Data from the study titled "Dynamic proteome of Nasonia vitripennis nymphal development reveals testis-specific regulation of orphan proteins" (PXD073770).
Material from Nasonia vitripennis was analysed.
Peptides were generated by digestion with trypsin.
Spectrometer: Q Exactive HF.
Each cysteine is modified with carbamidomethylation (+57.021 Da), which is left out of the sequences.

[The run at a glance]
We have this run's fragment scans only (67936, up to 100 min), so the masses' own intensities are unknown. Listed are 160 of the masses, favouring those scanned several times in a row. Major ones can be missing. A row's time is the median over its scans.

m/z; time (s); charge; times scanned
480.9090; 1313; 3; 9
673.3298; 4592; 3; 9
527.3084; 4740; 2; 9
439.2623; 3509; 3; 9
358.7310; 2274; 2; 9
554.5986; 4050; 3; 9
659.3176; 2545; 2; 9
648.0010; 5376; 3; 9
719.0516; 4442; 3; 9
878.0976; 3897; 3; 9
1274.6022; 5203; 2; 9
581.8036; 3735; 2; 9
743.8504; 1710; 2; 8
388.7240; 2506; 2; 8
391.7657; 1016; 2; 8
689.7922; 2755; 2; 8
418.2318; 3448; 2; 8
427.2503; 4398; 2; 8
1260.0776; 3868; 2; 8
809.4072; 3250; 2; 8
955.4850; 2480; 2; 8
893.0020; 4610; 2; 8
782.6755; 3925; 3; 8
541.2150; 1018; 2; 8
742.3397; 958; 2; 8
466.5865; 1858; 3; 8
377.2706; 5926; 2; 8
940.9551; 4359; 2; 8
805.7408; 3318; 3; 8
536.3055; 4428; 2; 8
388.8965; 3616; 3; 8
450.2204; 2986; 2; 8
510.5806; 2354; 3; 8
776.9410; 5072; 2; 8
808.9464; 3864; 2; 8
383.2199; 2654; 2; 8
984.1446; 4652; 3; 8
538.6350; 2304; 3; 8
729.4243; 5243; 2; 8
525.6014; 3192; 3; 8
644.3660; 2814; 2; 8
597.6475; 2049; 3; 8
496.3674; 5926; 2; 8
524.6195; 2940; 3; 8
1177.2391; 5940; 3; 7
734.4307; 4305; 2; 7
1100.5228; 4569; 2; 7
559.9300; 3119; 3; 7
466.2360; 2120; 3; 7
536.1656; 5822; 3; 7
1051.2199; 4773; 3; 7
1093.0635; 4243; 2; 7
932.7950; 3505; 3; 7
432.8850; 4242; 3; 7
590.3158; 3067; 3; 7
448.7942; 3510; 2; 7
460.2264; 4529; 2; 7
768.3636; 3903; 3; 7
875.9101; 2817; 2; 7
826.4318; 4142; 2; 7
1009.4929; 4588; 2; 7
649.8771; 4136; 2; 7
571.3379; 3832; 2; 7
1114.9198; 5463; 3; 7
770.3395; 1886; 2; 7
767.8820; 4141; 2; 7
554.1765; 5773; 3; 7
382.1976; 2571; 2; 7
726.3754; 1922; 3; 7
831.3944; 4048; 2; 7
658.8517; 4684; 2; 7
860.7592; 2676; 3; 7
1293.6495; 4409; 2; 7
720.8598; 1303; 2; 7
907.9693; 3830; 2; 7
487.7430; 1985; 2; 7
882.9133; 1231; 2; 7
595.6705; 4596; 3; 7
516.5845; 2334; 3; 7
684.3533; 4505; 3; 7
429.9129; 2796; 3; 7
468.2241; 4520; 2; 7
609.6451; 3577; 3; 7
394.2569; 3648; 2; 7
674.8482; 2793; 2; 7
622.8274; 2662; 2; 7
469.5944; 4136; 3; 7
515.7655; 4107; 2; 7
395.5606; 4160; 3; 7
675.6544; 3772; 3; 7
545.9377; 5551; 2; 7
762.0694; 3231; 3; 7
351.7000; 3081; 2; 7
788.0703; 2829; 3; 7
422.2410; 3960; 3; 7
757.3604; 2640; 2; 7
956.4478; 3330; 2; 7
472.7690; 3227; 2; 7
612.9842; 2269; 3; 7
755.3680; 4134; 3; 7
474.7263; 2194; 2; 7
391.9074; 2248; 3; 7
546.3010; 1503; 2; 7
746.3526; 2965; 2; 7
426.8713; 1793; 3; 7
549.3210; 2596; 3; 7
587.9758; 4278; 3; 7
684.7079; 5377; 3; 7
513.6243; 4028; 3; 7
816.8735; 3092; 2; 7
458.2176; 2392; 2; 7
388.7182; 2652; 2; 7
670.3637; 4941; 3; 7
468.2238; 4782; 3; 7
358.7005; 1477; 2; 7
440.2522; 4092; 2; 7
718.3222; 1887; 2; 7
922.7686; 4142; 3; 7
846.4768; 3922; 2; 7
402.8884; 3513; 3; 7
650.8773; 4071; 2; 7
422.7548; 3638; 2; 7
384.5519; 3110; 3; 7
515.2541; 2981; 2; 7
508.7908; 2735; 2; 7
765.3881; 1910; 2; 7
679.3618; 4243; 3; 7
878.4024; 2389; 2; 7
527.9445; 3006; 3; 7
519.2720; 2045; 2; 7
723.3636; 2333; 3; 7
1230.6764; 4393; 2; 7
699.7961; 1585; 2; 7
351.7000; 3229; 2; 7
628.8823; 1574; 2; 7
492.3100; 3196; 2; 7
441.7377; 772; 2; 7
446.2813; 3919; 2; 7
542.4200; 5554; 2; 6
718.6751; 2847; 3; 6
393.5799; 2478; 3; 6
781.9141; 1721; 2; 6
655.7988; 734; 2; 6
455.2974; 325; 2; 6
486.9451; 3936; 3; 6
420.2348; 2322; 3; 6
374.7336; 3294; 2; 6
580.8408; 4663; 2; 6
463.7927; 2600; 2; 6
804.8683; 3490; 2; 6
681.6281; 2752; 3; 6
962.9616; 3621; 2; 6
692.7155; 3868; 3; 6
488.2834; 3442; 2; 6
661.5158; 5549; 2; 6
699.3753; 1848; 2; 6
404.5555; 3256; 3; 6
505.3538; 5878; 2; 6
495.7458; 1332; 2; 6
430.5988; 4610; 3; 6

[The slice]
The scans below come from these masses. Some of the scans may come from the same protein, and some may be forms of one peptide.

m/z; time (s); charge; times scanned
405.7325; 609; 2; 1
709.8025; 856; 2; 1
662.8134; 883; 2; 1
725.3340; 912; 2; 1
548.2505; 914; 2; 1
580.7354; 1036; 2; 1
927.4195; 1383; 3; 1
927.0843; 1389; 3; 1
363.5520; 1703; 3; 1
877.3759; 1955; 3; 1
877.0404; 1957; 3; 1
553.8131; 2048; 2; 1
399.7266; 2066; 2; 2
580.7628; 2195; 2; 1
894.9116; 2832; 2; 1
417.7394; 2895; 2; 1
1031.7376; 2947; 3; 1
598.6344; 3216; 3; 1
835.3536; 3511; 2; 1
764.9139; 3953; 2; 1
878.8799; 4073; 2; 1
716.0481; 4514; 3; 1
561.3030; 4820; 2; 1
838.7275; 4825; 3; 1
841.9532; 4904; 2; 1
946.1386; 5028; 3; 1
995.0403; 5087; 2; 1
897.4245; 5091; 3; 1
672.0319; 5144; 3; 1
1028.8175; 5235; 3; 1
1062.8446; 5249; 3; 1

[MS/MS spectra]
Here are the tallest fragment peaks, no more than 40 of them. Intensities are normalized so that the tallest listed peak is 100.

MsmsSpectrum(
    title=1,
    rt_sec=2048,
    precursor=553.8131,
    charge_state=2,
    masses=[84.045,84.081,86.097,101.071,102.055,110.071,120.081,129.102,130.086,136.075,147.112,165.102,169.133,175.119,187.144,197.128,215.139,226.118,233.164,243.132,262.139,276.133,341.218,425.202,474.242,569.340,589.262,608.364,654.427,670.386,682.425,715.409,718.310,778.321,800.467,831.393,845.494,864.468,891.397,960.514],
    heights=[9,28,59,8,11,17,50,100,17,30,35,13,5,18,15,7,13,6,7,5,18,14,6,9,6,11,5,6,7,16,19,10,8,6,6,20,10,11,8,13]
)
Ion assignments: 147.112: y1 +K; 262.139: y2 +D; 425.202: y3 +Y; 569.340: b5; 682.425: b6 +I; 845.494: b7 +Y; 960.514: b8 +D; 129.102: y1-H2O; 130.086: y1-NH3; 654.427: a6; 84.081: immonium K-NH3; 86.097: immonium L/I; 136.075: immonium Y
Candidates, best first:
  LRDIAIYDK (prob. 99%)

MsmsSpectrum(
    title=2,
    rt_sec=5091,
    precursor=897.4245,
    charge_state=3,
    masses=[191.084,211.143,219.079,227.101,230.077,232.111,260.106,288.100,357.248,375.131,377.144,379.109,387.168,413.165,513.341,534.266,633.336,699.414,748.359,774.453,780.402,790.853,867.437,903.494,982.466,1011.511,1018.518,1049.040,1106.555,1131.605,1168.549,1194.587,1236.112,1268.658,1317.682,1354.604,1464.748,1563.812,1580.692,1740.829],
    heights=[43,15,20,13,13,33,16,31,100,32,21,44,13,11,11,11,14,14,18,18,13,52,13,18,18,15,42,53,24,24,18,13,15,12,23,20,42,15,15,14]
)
Ion assignments: 357.248: y3 +PIK; 513.341: y5 +GV; 774.453: y8 +GGF; 903.494: y9 +E; 1018.518: y10 +D; 1131.605: y11 +I; 1317.682: y12 +W; 1464.748: y13 +F; 1563.812: y14 +V; 1049.040: y19^2+; 1106.555: y20^2+ +D; 1236.112: y22^2+ +CV; 219.079: b2 +SM; 379.109: b3 +C; 1354.604: b12-H2O; 191.084: a2; 211.143: int. PL; 232.111: int. CV-CO; 260.106: int. CV; 375.131: int. CVD; 534.266: int. PLEGH; 633.336: int. PLEGHV
Candidates, best first:
  SMCVDPLEGHVFWIDEGGFGVPIK selected as M+1 (prob. 90%)

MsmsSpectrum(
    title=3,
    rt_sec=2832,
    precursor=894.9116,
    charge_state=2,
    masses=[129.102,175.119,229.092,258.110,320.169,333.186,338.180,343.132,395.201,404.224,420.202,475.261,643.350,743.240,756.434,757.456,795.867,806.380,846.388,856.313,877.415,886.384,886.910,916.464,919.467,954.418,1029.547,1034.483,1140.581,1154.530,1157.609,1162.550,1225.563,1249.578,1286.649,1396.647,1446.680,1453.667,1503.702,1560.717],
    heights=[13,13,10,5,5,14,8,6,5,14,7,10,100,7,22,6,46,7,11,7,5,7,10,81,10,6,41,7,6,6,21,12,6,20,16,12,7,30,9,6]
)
Ion assignments: 175.119: y1 +R; 333.186: y3 +GT; 404.224: y4 +A; 475.261: y5 +A; 643.350: y7 +PA; 756.434: y8 +L; 916.464: y9 +C; 1029.547: y10 +I; 1157.609: y11 +Q; 1286.649: y12 +E; 1446.680: y13 +C; 1503.702: y14 +G; 1560.717: y15 +G; 229.092: b2 +NN; 343.132: b4 +GG; 1140.581: y11-NH3; 743.240: b7-NH3; 258.110: int. EQ
Candidates, best first:
  NNGGCEQICLPAAAGTR (prob. 99%)

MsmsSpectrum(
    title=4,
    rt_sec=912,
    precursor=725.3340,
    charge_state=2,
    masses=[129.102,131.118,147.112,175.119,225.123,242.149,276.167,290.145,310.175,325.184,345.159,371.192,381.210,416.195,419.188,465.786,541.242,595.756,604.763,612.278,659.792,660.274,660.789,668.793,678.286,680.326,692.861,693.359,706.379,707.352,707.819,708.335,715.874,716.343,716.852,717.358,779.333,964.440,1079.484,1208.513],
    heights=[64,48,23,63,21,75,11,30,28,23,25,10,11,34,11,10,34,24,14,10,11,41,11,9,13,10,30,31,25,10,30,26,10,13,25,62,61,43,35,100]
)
Ion assignments: 175.119: y1 +R; 290.145: y2 +D; 419.188: y3 +E; 678.286: y5 +CV; 779.333: y6 +T; 964.440: y8 +GK; 1079.484: y9 +D; 1208.513: y10 +E; 604.763: y10^2+; 668.793: y11^2+ +Q; 242.149: b2 +LQ; 371.192: b3 +E; 660.274: y5-H2O; 595.756: y10-H2O^2+; 659.792: y11-H2O^2+; 225.123: b2-NH3
Candidates, best first:
  LQEDGKTCVEDR (prob. 99%)

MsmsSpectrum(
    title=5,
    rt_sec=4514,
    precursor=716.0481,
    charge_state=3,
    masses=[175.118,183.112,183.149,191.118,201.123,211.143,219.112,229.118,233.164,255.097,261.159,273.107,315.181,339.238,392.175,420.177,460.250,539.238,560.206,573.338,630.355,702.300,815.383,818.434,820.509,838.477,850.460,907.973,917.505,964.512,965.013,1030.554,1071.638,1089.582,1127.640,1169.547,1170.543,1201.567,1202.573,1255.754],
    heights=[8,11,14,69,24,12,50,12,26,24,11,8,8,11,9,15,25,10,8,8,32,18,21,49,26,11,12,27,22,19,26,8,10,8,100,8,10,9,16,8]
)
Ion assignments: 175.118: y1 +R; 460.250: y4 +STP; 573.338: y5 +I; 630.355: y6 +G; 818.434: y8 +TS; 917.505: y9 +V; 1127.640: y11 +PI; 850.460: y16^2+; 907.973: y17^2+ +D; 964.512: y18^2+ +L; 219.112: b2 +AF; 191.118: a2; 183.112: int. VT-H2O; 183.149: int. PI-CO; 201.123: int. VT; 211.143: int. PI; 229.118: int. LD; 233.164: int. FL-CO; 261.159: int. FL; 315.181: int. WK; 339.238: int. KPI; 965.013: y18^2+ iso1
Candidates, best first:
  AFLDGSNWKPIVTSGISTPR (prob. 99%)

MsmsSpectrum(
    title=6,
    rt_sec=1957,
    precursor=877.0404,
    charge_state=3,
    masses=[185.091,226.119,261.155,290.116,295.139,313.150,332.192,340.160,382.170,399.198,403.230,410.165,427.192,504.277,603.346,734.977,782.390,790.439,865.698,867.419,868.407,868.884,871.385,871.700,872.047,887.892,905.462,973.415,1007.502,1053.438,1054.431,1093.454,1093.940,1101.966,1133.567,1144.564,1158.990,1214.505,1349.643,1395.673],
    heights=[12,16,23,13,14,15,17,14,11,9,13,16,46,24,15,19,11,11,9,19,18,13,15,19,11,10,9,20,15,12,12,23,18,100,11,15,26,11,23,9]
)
Ion assignments: 261.155: y3 +GGK; 332.192: y4 +A; 403.230: y5 +A; 504.277: y6 +T; 603.346: y7 +V; 1007.502: y10 +MCI; 1144.564: y11 +H; 887.892: y17^2+; 973.415: y19^2+ +GN; 1053.438: y20^2+ +C; 1101.966: y21^2+ +P; 1158.990: y22^2+ +N; 185.091: b2 +SP; 313.150: b3 +Q; 427.192: b4 +N; 1093.454: y21-NH3^2+; 1214.505: y23-NH3^2+; 295.139: b3-H2O; 410.165: b4-NH3; 399.198: a4; 226.119: int. PQ; 340.160: int. PQN
Candidates, best first:
  SPQNPCGNNNGGCQHMCIVTAAGGK (prob. 99%)

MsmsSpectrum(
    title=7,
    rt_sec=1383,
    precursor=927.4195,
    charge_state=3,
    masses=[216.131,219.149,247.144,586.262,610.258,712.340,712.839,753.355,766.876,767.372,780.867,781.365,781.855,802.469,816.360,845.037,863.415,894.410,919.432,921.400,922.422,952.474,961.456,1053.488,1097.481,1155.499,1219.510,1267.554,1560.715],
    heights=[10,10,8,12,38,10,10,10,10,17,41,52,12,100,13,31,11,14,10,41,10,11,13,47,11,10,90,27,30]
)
Ion assignments: 1219.510: y11; 610.258: y11^2+; 1097.481: y19^2+; 845.037: y22^3+ +SHD; 247.144: b2 +VF; 586.262: b5 +SHD; 712.340: b12^2+; 1560.715: b13 +H; 780.867: b13^2+; 952.474: b8-NH3; 219.149: a2; 921.400: precursor-NH3^3+; 712.839: b12^2+ iso1; 781.365: b13^2+ iso1
Candidates, best first:
  VFSHDVQRPNNEHPCALNNGGCEK selected as M+1 (prob. 55%)

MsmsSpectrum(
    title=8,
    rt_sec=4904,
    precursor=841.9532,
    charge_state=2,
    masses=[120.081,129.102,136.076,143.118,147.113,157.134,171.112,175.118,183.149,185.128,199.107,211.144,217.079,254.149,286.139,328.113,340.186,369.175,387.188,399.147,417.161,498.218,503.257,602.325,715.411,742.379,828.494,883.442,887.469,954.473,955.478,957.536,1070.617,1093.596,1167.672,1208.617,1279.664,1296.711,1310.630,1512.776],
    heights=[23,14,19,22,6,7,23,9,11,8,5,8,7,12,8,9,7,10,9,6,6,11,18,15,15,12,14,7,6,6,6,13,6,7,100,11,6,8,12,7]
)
Ion assignments: 175.118: y1 +R; 503.257: y4 +AQE; 602.325: y5 +V; 715.411: y6 +L; 828.494: y7 +L; 957.536: y8 +E; 1070.617: y9 +L; 1167.672: y10 +P; 1296.711: y11 +E; 1512.776: y13 +DT; 171.112: b2 +AV; 286.139: b3 +D; 387.188: b4 +T; 369.175: b4-H2O; 498.218: b5-H2O; 143.118: a2; 183.149: int. PL-CO; 211.144: int. PL; 340.186: int. EPL
Candidates, best first:
  AVDTEPLELLVAQER (prob. 99%)

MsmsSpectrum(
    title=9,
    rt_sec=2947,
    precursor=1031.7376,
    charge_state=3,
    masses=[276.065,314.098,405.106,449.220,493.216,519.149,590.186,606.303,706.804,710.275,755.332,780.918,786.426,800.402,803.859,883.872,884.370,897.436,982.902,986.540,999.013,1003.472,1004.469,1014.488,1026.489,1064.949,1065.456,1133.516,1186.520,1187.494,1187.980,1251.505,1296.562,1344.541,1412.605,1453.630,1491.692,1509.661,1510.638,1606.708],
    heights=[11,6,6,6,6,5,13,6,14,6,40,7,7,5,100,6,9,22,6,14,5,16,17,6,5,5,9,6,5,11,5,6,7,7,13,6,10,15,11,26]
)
Ion assignments: 493.216: y4; 606.303: y5 +L; 897.436: y8 +PGH; 449.220: y8^2+; 1186.520: y10 +CE; 1412.605: y12 +PE; 706.804: y12^2+; 1509.661: y13 +P; 755.332: y13^2+; 1606.708: y14 +P; 803.859: y14^2+; 883.872: y15^2+ +C; 1064.949: y18^2+ +FQS; 1251.505: y21^2+ +EDE; 276.065: b2 +DC; 405.106: b3 +E; 519.149: b4 +N; 590.186: b5 +A; 982.902: y17-NH3^2+; 884.370: y15^2+ iso1; 1065.456: y18^2+ iso1
Candidates, best first:
  DCENAEDEFQSCPPPECEPGHLTCGR selected as M+2 (prob. 95%)

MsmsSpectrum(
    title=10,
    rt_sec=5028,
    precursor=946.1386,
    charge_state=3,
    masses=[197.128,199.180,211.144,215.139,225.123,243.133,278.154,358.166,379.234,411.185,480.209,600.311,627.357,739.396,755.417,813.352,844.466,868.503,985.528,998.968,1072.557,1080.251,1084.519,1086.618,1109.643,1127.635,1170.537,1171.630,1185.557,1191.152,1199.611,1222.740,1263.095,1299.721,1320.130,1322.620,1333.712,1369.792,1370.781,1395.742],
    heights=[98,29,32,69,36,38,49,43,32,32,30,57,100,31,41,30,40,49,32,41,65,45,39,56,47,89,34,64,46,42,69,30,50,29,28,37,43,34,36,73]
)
Ion assignments: 278.154: y2 +MK; 480.209: y4 +SD; 813.352: y6 +FW; 1084.519: y9 +GTI; 1185.557: y10 +T; 1322.620: y11 +H; 998.968: y18^2+; 1263.095: y23^2+; 197.128: b2 +VP; 739.396: b7; 379.234: b4-H2O
Candidates, best first:
  VPISVENVVATASNMHTGTIFWSDMK selected as M+2 (prob. 85%)

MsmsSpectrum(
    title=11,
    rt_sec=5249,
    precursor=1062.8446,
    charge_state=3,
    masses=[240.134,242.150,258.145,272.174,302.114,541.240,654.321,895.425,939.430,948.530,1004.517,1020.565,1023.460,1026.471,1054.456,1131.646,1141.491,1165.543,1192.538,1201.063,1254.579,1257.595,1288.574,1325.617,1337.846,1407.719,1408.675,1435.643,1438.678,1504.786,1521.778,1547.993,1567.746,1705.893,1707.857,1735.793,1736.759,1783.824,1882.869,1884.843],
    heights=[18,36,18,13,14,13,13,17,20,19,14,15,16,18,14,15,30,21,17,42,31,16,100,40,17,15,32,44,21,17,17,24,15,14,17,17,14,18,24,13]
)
Ion assignments: 939.430: y7; 1054.456: y8 +D; 1288.574: y10 +PH; 1435.643: y11 +F; 1735.793: y14 +SNV; 1882.869: y15 +F; 1023.460: y16^2+ +Y; 1165.543: y19^2+ +GNL; 1201.063: y20^2+ +A; 1257.595: y21^2+ +I; 258.145: b3 +GLS; 1192.538: y20-NH3^2+; 240.134: b3-H2O; 654.321: b6-H2O; 242.150: int. IAG; 302.114: int. DW
Candidates, best first:
  GLSIDWIAGNLYFSNVFPHDNYVEVCR selected as M+1 (prob. 90%)

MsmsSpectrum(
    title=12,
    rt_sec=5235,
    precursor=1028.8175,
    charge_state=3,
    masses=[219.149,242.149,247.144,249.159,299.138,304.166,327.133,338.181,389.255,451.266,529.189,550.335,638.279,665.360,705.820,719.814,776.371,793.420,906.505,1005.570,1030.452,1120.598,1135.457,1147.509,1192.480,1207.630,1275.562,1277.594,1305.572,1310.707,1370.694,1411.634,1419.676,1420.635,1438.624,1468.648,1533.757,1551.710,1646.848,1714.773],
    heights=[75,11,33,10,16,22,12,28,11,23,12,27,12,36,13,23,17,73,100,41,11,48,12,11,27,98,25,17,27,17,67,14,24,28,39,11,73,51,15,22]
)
Ion assignments: 338.181: y2 +YR; 451.266: y3 +I; 550.335: y4 +V; 665.360: y5 +D; 793.420: y6 +Q; 906.505: y7 +L; 1005.570: y8 +V; 1120.598: y9 +D; 1207.630: y10 +S; 1370.694: y11 +Y; 1533.757: y12 +Y; 1646.848: y13 +I; 1419.676: y23^2+; 247.144: b2 +FV; 304.166: b3 +G; 1147.509: b10; 1275.562: b11 +Q; 638.279: b11^2+; 1438.624: b12 +Y; 719.814: b12^2+; 1551.710: b13 +I; 1714.773: b14 +Y; 219.149: a2; 242.149: int. LQ; 299.138: int. YY-CO; 327.133: int. YY; 529.189: int. YYSD
Candidates, best first:
  FVGLDYDAHEQYIYYSDVLQDVIYR (prob. 90%)

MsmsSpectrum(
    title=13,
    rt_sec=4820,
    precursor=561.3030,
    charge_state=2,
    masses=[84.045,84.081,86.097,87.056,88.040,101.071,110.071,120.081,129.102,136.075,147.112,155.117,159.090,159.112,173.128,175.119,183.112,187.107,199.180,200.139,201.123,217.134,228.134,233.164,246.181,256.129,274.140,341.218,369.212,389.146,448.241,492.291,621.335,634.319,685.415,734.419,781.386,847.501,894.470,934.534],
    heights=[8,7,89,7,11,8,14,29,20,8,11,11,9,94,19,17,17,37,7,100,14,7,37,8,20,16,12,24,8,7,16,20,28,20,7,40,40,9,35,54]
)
Ion assignments: 147.112: y1 +K; 246.181: y2 +V; 448.241: y4 +SD; 634.319: y5 +W; 781.386: y6 +F; 894.470: y7 +L; 228.134: b2 +NL; 341.218: b3 +L; 129.102: y1-H2O; 87.056: a1; 200.139: a2; 389.146: int. WSD; 84.081: immonium K-NH3; 86.097: immonium L/I; 88.040: immonium D; 120.081: immonium F; 159.090: immonium W
Candidates, best first:
  NLLFWSDVK (prob. 99%)

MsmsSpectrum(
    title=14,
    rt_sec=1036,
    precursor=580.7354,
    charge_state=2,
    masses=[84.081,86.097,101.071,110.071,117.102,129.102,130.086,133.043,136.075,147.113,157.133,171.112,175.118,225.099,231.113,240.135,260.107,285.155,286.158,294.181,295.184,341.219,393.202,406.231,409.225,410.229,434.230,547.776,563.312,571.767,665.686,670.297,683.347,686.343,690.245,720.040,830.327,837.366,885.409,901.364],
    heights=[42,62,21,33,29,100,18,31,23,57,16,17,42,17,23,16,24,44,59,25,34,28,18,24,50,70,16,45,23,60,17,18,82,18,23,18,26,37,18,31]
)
Ion assignments: 175.118: y1 +R; 670.297: y5; 830.327: y6 +C; 901.364: y7 +A; 260.107: b2 +VC; 837.366: y7-CH4SO; 101.071: immonium Q; 133.043: immonium C(cam); 136.075: immonium Y
Candidates, best first:
  VCACGM(ox)QYR (prob. 90%)

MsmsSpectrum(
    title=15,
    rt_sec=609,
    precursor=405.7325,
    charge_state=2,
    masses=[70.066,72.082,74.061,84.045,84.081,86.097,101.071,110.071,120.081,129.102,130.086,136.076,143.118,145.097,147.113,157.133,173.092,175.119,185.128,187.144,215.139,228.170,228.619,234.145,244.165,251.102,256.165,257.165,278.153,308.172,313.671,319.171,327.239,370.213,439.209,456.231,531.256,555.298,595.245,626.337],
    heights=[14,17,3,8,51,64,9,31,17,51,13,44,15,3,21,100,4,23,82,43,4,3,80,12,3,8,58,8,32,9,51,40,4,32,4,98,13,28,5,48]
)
Ion assignments: 175.119: y1 +R; 319.171: y3 +GS; 456.231: y4 +H; 228.619: y4^2+; 555.298: y5 +V; 278.153: y5^2+; 626.337: y6 +A; 313.671: y6^2+; 370.213: y7^2+ +L; 185.128: b2 +AL; 256.165: b3 +A; 157.133: a2; 228.170: a3; 308.172: int. AVH; 72.082: immonium V; 86.097: immonium L/I; 110.071: immonium H
Candidates, best first:
  ALAVHGSR (prob. 99%)

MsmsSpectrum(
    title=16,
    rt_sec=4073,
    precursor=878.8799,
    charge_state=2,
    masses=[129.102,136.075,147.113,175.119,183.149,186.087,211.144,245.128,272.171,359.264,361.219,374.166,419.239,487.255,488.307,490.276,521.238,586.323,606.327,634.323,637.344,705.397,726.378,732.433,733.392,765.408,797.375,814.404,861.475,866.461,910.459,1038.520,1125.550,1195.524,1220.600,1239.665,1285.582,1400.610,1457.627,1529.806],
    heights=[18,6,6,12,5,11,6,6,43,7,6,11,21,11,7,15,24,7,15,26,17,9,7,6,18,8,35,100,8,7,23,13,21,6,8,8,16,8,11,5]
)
Ion assignments: 175.119: y1 +R; 272.171: y2 +P; 419.239: y3 +F; 490.276: y4 +A; 637.344: y5 +F; 797.375: y6 +C; 910.459: y7 +L; 1038.520: y8 +Q; 1125.550: y9 +S; 1285.582: y10 +C; 1400.610: y11 +D; 1457.627: y12 +G; 186.087: b2 +AN; 245.128: int. FP
Candidates, best first:
  ANNGDCSQLCFAFPR (prob. 99%)

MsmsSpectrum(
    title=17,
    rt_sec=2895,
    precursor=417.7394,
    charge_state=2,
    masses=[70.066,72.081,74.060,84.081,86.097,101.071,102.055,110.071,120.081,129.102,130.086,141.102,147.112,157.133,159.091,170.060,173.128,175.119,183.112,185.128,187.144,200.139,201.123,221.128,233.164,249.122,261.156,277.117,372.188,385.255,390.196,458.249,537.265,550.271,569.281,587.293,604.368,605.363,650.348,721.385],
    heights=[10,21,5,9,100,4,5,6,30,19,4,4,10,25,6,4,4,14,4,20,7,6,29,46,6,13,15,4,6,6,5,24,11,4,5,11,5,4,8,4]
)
Ion assignments: 147.112: y1 +K; 261.156: y2 +N; 390.196: y3 +E; 537.265: y4 +F; 650.348: y5 +L; 721.385: y6 +A; 185.128: b2 +LA; 129.102: y1-H2O; 130.086: y1-NH3; 372.188: y3-H2O; 157.133: a2; 249.122: int. FE-CO; 277.117: int. FE; 84.081: immonium K-NH3; 86.097: immonium L/I; 102.055: immonium E; 120.081: immonium F
Candidates, best first:
  LALFENK (prob. 98%)

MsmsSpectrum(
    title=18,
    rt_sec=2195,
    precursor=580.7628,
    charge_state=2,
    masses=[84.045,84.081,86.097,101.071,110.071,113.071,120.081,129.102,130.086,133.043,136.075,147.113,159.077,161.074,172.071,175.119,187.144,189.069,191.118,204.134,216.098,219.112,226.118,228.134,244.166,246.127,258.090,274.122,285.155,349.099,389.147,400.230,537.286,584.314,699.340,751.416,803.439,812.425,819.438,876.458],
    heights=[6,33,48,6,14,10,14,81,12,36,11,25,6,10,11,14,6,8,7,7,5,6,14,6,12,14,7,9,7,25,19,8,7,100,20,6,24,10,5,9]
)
Ion assignments: 175.119: y1 +R; 400.230: y4 +PGA; 584.314: y6 +PS; 699.340: y7 +D; 812.425: y8 +L; 189.069: b2 +GM; 349.099: b3 +C; 161.074: a2; 226.118: int. PGA; 389.147: int. CLD; 86.097: immonium L/I; 133.043: immonium C(cam)
Candidates, best first:
  GMCLDPSPGAR (prob. 99%)

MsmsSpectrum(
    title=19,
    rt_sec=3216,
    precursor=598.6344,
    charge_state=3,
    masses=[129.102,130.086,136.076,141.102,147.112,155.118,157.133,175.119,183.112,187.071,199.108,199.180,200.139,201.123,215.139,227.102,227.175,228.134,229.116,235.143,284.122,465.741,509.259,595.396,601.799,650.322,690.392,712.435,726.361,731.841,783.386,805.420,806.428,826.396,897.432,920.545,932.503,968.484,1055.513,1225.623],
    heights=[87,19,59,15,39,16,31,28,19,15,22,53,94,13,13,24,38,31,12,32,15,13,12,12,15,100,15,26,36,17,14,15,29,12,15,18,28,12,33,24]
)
Ion assignments: 147.112: y1 +K; 690.392: y5; 805.420: y6 +D; 968.484: y7 +Y; 1055.513: y8 +S; 1225.623: y10 +GI; 726.361: y12^2+ +PE; 783.386: y13^2+ +N; 228.134: b2 +NI; 129.102: y1-H2O; 130.086: y1-NH3; 200.139: a2; 284.122: int. PEG; 136.076: immonium Y; 806.428: y6 iso1
Candidates, best first:
  NINPEGISYDWTQKK selected as M+1 (prob. 98%)

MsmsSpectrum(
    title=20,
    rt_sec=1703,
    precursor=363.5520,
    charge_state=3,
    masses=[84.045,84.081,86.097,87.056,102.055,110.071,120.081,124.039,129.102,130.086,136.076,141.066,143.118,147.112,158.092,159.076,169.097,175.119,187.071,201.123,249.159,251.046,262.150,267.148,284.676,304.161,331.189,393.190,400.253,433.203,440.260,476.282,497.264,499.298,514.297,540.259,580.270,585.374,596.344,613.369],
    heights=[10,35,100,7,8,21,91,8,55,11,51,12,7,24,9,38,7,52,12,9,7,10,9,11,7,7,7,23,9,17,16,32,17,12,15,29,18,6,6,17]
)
Ion assignments: 175.119: y1 +R; 476.282: y4 +LST; 400.253: b4; 514.297: b5 +N; 613.369: b6 +V; 158.092: y1-NH3; 169.097: b2-NH3; 596.344: b6-NH3; 585.374: a6; 84.081: immonium K-NH3; 86.097: immonium L/I; 87.056: immonium N
Candidates, best first:
  KGTLNVLSTR (prob. 90%)

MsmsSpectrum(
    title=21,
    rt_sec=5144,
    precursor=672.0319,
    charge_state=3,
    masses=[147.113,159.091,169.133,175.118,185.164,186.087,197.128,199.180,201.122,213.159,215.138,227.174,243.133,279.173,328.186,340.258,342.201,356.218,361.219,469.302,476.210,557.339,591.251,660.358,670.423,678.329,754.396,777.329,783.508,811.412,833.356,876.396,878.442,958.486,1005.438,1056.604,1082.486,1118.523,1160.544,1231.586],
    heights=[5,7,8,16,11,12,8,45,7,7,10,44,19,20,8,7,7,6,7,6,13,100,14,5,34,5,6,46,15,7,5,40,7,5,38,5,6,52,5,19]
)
Ion assignments: 175.118: y1 +R; 361.219: y3 +VS; 557.339: y5 +PV; 279.173: y5^2+; 670.423: y6 +L; 783.508: y7 +I; 1056.604: y10 +SDA; 213.159: b2 +VL; 328.186: b3 +D; 754.396: b7; 811.412: b8 +G; 958.486: b9 +F; 1160.544: b11 +SD; 1231.586: b12 +A; 185.164: a2
Candidates, best first:
  VLDPVTEGFSDAILPVVSR (prob. 99%)
Likely co-fragmented peptide: LLLEVWDWDR (2+), giving 227.174: b2; 340.258: b3; 469.302: b4; 591.251: y4; 777.329: y5; 876.396: y6; 1005.438: y7; 1118.523: y8

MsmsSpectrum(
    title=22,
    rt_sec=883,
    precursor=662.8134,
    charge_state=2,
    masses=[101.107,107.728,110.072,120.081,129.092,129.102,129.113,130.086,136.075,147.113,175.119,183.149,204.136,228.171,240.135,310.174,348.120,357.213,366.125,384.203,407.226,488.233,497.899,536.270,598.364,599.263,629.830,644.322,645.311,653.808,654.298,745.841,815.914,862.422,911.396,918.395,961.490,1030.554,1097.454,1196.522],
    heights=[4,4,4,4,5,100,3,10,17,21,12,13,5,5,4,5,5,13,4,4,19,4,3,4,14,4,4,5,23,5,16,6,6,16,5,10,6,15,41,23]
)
Ion assignments: 147.113: y1 +K; 310.174: y2 +Y; 407.226: y3 +P; 536.270: y4 +E; 911.396: y7 +TNC; 1097.454: y9 +GE; 1196.522: y10 +V; 228.171: b2 +KV; 918.395: b8; 129.102: y1-H2O; 130.086: y1-NH3; 101.107: a1; 653.808: precursor-H2O^2+; 654.298: precursor-NH3^2+; 136.075: immonium Y
Candidates, best first:
  KVGETNCEPYK (prob. 99%)

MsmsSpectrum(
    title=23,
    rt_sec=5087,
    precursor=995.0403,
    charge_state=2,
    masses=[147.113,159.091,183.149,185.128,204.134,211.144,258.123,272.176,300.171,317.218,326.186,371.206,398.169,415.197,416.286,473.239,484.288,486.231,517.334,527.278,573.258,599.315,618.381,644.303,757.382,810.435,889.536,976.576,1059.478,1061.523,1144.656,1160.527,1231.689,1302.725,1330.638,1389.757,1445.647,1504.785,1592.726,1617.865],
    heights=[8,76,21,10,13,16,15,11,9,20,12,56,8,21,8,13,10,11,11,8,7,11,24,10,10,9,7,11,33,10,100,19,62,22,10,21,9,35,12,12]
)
Ion assignments: 147.113: y1 +K; 204.134: y2 +G; 317.218: y3 +L; 416.286: y4 +V; 517.334: y5 +T; 618.381: y6 +T; 889.536: y9 +SAI; 1144.656: y12 +PAS; 1231.689: y13 +S; 1302.725: y14 +A; 1389.757: y15 +S; 1504.785: y16 +D; 1617.865: y17 +L; 185.128: b2 +IA; 371.206: b3 +W; 484.288: b4 +L; 599.315: b5 +D; 757.382: b7 +SA; 258.123: int. AW; 272.176: int. WL-CO; 300.171: int. WL; 415.197: int. WLD; 486.231: int. AWLD; 527.278: int. PASSAI; 159.091: immonium W
Candidates, best first:
  IAWLDSASPASSAITTVLGK selected as M+1 (prob. 99%)

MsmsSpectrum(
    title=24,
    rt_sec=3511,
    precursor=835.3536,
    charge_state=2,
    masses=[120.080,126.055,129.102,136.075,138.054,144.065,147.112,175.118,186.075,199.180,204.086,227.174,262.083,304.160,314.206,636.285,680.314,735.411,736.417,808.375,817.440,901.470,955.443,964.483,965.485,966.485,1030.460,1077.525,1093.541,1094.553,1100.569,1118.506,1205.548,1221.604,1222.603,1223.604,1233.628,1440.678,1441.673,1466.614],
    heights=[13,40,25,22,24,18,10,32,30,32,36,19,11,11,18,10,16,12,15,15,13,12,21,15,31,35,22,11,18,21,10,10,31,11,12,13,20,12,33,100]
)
Ion assignments: 175.118: y1 +R; 680.314: y5; 808.375: y6 +Q; 955.443: y7 +F; 1118.506: y8 +Y; 1205.548: y9 +S; 262.083: b2 +TC; 138.054: HexNAc fragment oxonium; 144.065: HexNAc fragment oxonium; 186.075: HexNAc-H2O oxonium; 204.086: HexNAc oxonium; 1466.614: Y0; 120.080: immonium F; 136.075: immonium Y
Candidates, best first:
  TCSYFQFTCPR plus O-linked sugar of composition HexNAc1 (+203.079 Da), site not determined (prob. 90%)

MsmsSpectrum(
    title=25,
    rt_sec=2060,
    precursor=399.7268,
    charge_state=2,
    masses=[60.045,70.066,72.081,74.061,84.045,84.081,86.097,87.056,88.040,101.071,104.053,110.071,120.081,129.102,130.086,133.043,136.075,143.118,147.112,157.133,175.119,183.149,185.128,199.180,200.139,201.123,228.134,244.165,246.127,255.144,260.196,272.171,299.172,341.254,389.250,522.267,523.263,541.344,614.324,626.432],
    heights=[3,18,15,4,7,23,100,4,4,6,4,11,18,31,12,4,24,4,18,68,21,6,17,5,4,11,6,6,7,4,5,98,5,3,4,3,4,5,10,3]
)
Ion assignments: 175.119: y1 +R; 272.171: y2 +P; 614.324: y5 +NLD; 185.128: b2 +AI; 299.172: b3 +N; 255.144: y2-NH3; 157.133: a2; 200.139: int. IN-CO; 228.134: int. IN; 70.066: immonium P; 86.097: immonium L/I; 87.056: immonium N; 88.040: immonium D
Candidates, best first:
  AINLDPR (prob. 90%)

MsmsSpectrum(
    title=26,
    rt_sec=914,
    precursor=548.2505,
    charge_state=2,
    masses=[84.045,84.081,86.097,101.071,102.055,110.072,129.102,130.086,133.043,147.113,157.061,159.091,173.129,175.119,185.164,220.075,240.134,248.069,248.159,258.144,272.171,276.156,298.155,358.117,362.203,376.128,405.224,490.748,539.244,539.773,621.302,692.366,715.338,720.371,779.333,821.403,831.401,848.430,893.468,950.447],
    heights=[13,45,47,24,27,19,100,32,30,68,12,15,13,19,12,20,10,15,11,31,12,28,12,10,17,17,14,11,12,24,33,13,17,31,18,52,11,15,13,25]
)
Ion assignments: 147.113: y1 +K; 248.159: y2 +T; 362.203: y3 +N; 621.302: y5 +CV; 720.371: y6 +V; 848.430: y7 +Q; 248.069: b2 +CS; 376.128: b3 +Q; 129.102: y1-H2O; 130.086: y1-NH3; 831.401: y7-NH3; 358.117: b3-H2O; 133.043: a1; 220.075: a2; 539.244: precursor-H2O^2+; 84.045: immonium Q-NH3; 84.081: immonium K-NH3; 101.071: immonium Q
Candidates, best first:
  CSQVCVNTK (prob. 99%)

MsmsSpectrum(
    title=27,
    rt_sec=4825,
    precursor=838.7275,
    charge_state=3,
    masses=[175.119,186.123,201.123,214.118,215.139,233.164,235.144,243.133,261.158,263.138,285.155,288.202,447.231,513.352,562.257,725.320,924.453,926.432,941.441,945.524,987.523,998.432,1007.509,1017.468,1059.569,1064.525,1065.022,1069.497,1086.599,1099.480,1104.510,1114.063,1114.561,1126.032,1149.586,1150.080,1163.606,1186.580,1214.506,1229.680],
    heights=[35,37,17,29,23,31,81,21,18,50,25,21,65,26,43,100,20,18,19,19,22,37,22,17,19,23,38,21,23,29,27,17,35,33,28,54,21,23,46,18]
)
Ion assignments: 175.119: y1 +R; 447.231: y4 +GSQ; 562.257: y5 +D; 725.320: y6 +Y; 998.432: y8 +CL; 1099.480: y9 +T; 1214.506: y10 +D; 263.138: b2 +VY; 1186.580: b10; 235.144: a2; 233.164: int. FI-CO; 261.158: int. FI
Candidates, best first:
  VYFADSKLDFIDTCLYDGSQR selected as M+1 (prob. 90%)

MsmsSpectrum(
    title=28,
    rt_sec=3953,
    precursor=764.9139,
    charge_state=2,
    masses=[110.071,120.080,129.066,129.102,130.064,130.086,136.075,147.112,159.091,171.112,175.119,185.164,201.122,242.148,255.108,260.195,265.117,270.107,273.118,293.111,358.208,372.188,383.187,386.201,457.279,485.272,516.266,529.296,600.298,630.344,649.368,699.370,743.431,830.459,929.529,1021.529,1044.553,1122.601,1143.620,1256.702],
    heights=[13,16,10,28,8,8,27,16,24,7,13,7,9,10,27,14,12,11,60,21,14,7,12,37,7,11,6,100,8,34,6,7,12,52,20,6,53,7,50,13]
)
Ion assignments: 147.112: y1 +K; 260.195: y2 +I; 529.296: y5 +PGD; 630.344: y6 +T; 743.431: y7 +L; 830.459: y8 +S; 929.529: y9 +V; 1044.553: y10 +D; 1143.620: y11 +V; 1256.702: y12 +I; 273.118: b3 +GSQ; 386.201: b4 +I; 485.272: b5 +V; 600.298: b6 +D; 699.370: b7 +V; 129.102: y1-H2O; 130.086: y1-NH3; 255.108: b3-H2O; 358.208: a4; 457.279: a5; 201.122: int. SL; 242.148: int. QI; 270.107: int. PGD
Candidates, best first:
  GSQIVDVSLTPGDIK (prob. 99%)

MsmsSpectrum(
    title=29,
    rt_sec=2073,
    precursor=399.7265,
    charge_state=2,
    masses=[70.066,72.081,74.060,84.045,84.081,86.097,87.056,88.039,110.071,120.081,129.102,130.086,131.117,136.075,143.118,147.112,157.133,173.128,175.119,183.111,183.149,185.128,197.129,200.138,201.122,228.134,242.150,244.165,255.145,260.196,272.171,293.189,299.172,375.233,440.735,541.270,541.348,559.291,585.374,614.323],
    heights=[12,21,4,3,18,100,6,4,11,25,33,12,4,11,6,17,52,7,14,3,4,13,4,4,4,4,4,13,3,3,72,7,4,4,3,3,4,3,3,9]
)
The same precursor as scan 25 and at about the same time. The peaks in common include that scan's b2, b3, y1, y2 and y5.
Ion assignments: 175.119: y1 +R; 272.171: y2 +P; 614.323: y5 +NLD; 185.128: b2 +AI; 299.172: b3 +N; 255.145: y2-NH3; 157.133: a2; 200.138: int. IN-CO; 228.134: int. IN; 70.066: immonium P; 86.097: immonium L/I; 87.056: immonium N; 88.039: immonium D
Candidates, best first:
  AINLDPR (prob. 90%)

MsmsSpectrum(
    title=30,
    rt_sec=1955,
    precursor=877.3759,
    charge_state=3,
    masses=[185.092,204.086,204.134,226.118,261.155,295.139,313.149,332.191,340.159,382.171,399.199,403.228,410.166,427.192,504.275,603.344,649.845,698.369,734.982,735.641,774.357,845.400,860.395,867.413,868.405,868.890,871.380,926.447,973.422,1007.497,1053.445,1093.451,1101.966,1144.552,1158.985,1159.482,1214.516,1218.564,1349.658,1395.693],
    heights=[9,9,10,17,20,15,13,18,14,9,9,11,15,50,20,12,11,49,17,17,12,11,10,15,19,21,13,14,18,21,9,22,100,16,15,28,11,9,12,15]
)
Ion assignments: 204.134: y2 +GK; 261.155: y3 +G; 332.191: y4 +A; 403.228: y5 +A; 504.275: y6 +T; 603.344: y7 +V; 1007.497: y10 +MCI; 1144.552: y11 +H; 973.422: y19^2+; 1053.445: y20^2+ +C; 1101.966: y21^2+ +P; 1158.985: y22^2+ +N; 185.092: b2 +SP; 313.149: b3 +Q; 427.192: b4 +N; 1093.451: y21-NH3^2+; 295.139: b3-H2O; 410.166: b4-NH3; 399.199: a4; 226.118: int. PQ; 340.159: int. PQN; 1159.482: y22^2+ iso1
Candidates, best first:
  SPQNPCGNNNGGCQHMCIVTAAGGK selected as M+1 (prob. 99%)

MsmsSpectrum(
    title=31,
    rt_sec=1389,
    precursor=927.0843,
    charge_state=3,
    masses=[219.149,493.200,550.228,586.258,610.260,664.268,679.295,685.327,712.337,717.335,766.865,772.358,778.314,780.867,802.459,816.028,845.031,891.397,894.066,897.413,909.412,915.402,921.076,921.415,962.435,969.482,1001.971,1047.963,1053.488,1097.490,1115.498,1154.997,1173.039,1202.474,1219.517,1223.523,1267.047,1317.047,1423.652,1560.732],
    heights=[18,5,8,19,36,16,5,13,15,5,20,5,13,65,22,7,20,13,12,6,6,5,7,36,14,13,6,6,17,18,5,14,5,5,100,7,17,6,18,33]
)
Ion assignments: 493.200: y4; 550.228: y5 +G; 664.268: y6 +N; 778.314: y7 +N; 891.397: y8 +L; 962.435: y9 +A; 1219.517: y11 +PC; 610.260: y11^2+; 1047.963: y18^2+; 1097.490: y19^2+ +V; 1154.997: y20^2+ +D; 1223.523: y21^2+ +H; 816.028: y21^3+; 1267.047: y22^2+ +S; 845.031: y22^3+; 586.258: b5; 685.327: b6 +V; 969.482: b8 +QR; 1423.652: b12; 712.337: b12^2+; 1560.732: b13 +H; 780.867: b13^2+; 909.412: b15^2+ +PC; 1115.498: b19^2+; 1317.047: b23^2+; 1202.474: y11-NH3; 772.358: b13-NH3^2+; 219.149: a2; 921.076: precursor-H2O^3+; 921.415: precursor-NH3^3+
Candidates, best first:
  VFSHDVQRPNNEHPCALNNGGCEK (prob. 99%)

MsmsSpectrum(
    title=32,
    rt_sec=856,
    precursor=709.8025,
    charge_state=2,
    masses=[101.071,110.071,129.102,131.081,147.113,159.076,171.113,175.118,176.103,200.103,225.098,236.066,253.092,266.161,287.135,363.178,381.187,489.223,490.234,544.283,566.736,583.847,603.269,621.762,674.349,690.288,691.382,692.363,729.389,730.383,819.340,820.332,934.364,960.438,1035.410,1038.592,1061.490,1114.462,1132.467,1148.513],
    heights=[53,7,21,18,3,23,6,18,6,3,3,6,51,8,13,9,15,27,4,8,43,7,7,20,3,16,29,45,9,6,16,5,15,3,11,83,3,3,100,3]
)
Ion assignments: 175.118: y1 +R; 489.223: y4 +PCG; 603.269: y5 +N; 819.340: y7 +ES; 934.364: y8 +D; 1035.410: y9 +T; 1132.467: y10 +P; 566.736: y10^2+; 159.076: b2 +SA; 287.135: b3 +Q; 1114.462: y10-H2O; 621.762: y11-H2O^2+; 131.081: a2; 200.103: int. AQ; 101.071: immonium Q
Candidates, best first:
  SAQPTDESNPCGR (prob. 99%)

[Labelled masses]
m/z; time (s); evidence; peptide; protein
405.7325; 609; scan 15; ALAVHGSR; EGF-like domain-containing protein (A0A7M7PZD4)
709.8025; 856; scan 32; SAQPTDESNPCGR; EGF-like domain-containing protein (A0A7M7PZD4)
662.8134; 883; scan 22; KVGETNCEPYK; EGF-like domain-containing protein (A0A7M7PZD4)
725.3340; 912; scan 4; LQEDGKTCVEDR; EGF-like domain-containing protein (A0A7M7PZD4)
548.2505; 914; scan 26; CSQVCVNTK; EGF-like domain-containing protein (A0A7M7PZD4)
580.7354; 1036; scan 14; VCACGM(ox)QYR; EGF-like domain-containing protein (A0A7M7PZD4)
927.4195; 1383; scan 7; VFSHDVQRPNNEHPCALNNGGCEK selected as M+1 (uncertain); EGF-like domain-containing protein (A0A7M7PZD4), if the peptide is right
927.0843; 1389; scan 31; VFSHDVQRPNNEHPCALNNGGCEK; EGF-like domain-containing protein (A0A7M7PZD4)
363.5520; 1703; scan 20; KGTLNVLSTR; EGF-like domain-containing protein (A0A7M7PZD4)
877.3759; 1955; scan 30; SPQNPCGNNNGGCQHMCIVTAAGGK selected as M+1; EGF-like domain-containing protein (A0A7M7PZD4)
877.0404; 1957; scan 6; SPQNPCGNNNGGCQHMCIVTAAGGK; EGF-like domain-containing protein (A0A7M7PZD4)
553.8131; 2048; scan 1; LRDIAIYDK; EGF-like domain-containing protein (A0A7M7PZD4)
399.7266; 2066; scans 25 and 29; AINLDPR; EGF-like domain-containing protein (A0A7M7PZD4)
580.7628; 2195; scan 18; GMCLDPSPGAR; EGF-like domain-containing protein (A0A7M7PZD4)
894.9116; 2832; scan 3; NNGGCEQICLPAAAGTR; EGF-like domain-containing protein (A0A7M7PZD4)
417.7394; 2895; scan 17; LALFENK; EGF-like domain-containing protein (A0A7M7PZD4)
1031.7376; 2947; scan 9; DCENAEDEFQSCPPPECEPGHLTCGR selected as M+2; EGF-like domain-containing protein (A0A7M7PZD4)
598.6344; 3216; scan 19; NINPEGISYDWTQKK selected as M+1; EGF-like domain-containing protein (A0A7M7PZD4)
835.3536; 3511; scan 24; TCSYFQFTCPR, carrying O-linked sugar of composition HexNAc1 (+203.079 Da) at an undetermined site; EGF-like domain-containing protein (A0A7M7PZD4)
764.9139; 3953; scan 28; GSQIVDVSLTPGDIK; EGF-like domain-containing protein (A0A7M7PZD4)
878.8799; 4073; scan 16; ANNGDCSQLCFAFPR; EGF-like domain-containing protein (A0A7M7PZD4)
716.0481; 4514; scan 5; AFLDGSNWKPIVTSGISTPR; EGF-like domain-containing protein (A0A7M7PZD4)
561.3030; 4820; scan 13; NLLFWSDVK; EGF-like domain-containing protein (A0A7M7PZD4)
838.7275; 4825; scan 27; VYFADSKLDFIDTCLYDGSQR selected as M+1; EGF-like domain-containing protein (A0A7M7PZD4)
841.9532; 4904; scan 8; AVDTEPLELLVAQER; EGF-like domain-containing protein (A0A7M7PZD4)
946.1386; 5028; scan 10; VPISVENVVATASNMHTGTIFWSDMK selected as M+2; EGF-like domain-containing protein (A0A7M7PZD4)
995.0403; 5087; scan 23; IAWLDSASPASSAITTVLGK selected as M+1; EGF-like domain-containing protein (A0A7M7PZD4)
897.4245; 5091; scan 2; SMCVDPLEGHVFWIDEGGFGVPIK selected as M+1; EGF-like domain-containing protein (A0A7M7PZD4)
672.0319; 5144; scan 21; VLDPVTEGFSDAILPVVSR; EGF-like domain-containing protein (A0A7M7PZD4)
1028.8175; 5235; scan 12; FVGLDYDAHEQYIYYSDVLQDVIYR; EGF-like domain-containing protein (A0A7M7PZD4)
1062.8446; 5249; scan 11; GLSIDWIAGNLYFSNVFPHDNYVEVCR selected as M+1; EGF-like domain-containing protein (A0A7M7PZD4)

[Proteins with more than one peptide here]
- Scans 1, 2, 3, 4, 5, 6, 8, 9, 10, 11, 12, 13, 14, 15, 16, 17, 18, 19, 20, 21, 22, 23, 24, 25, 26, 27, 28, 29, 30, 31 and 32: 29 peptides of EGF-like domain-containing protein (A0A7M7PZD4). These scans cover residues 114-139, 416-430, 463-471, 630-636, 682-706, 748-766, 770-794, 832-841, 991-1014, 1044-1055, 1183-1193, 1445-1453, 1504-1529, 1598-1608, 1654-1674, 1794-1808, 1927-1950, 2018-2025, 2077-2113, 2196-2222, 2265-2284, 2368-2404, 2443-2449 and 2487-2521 of its 4678 residues. Scan 7 may belong here too.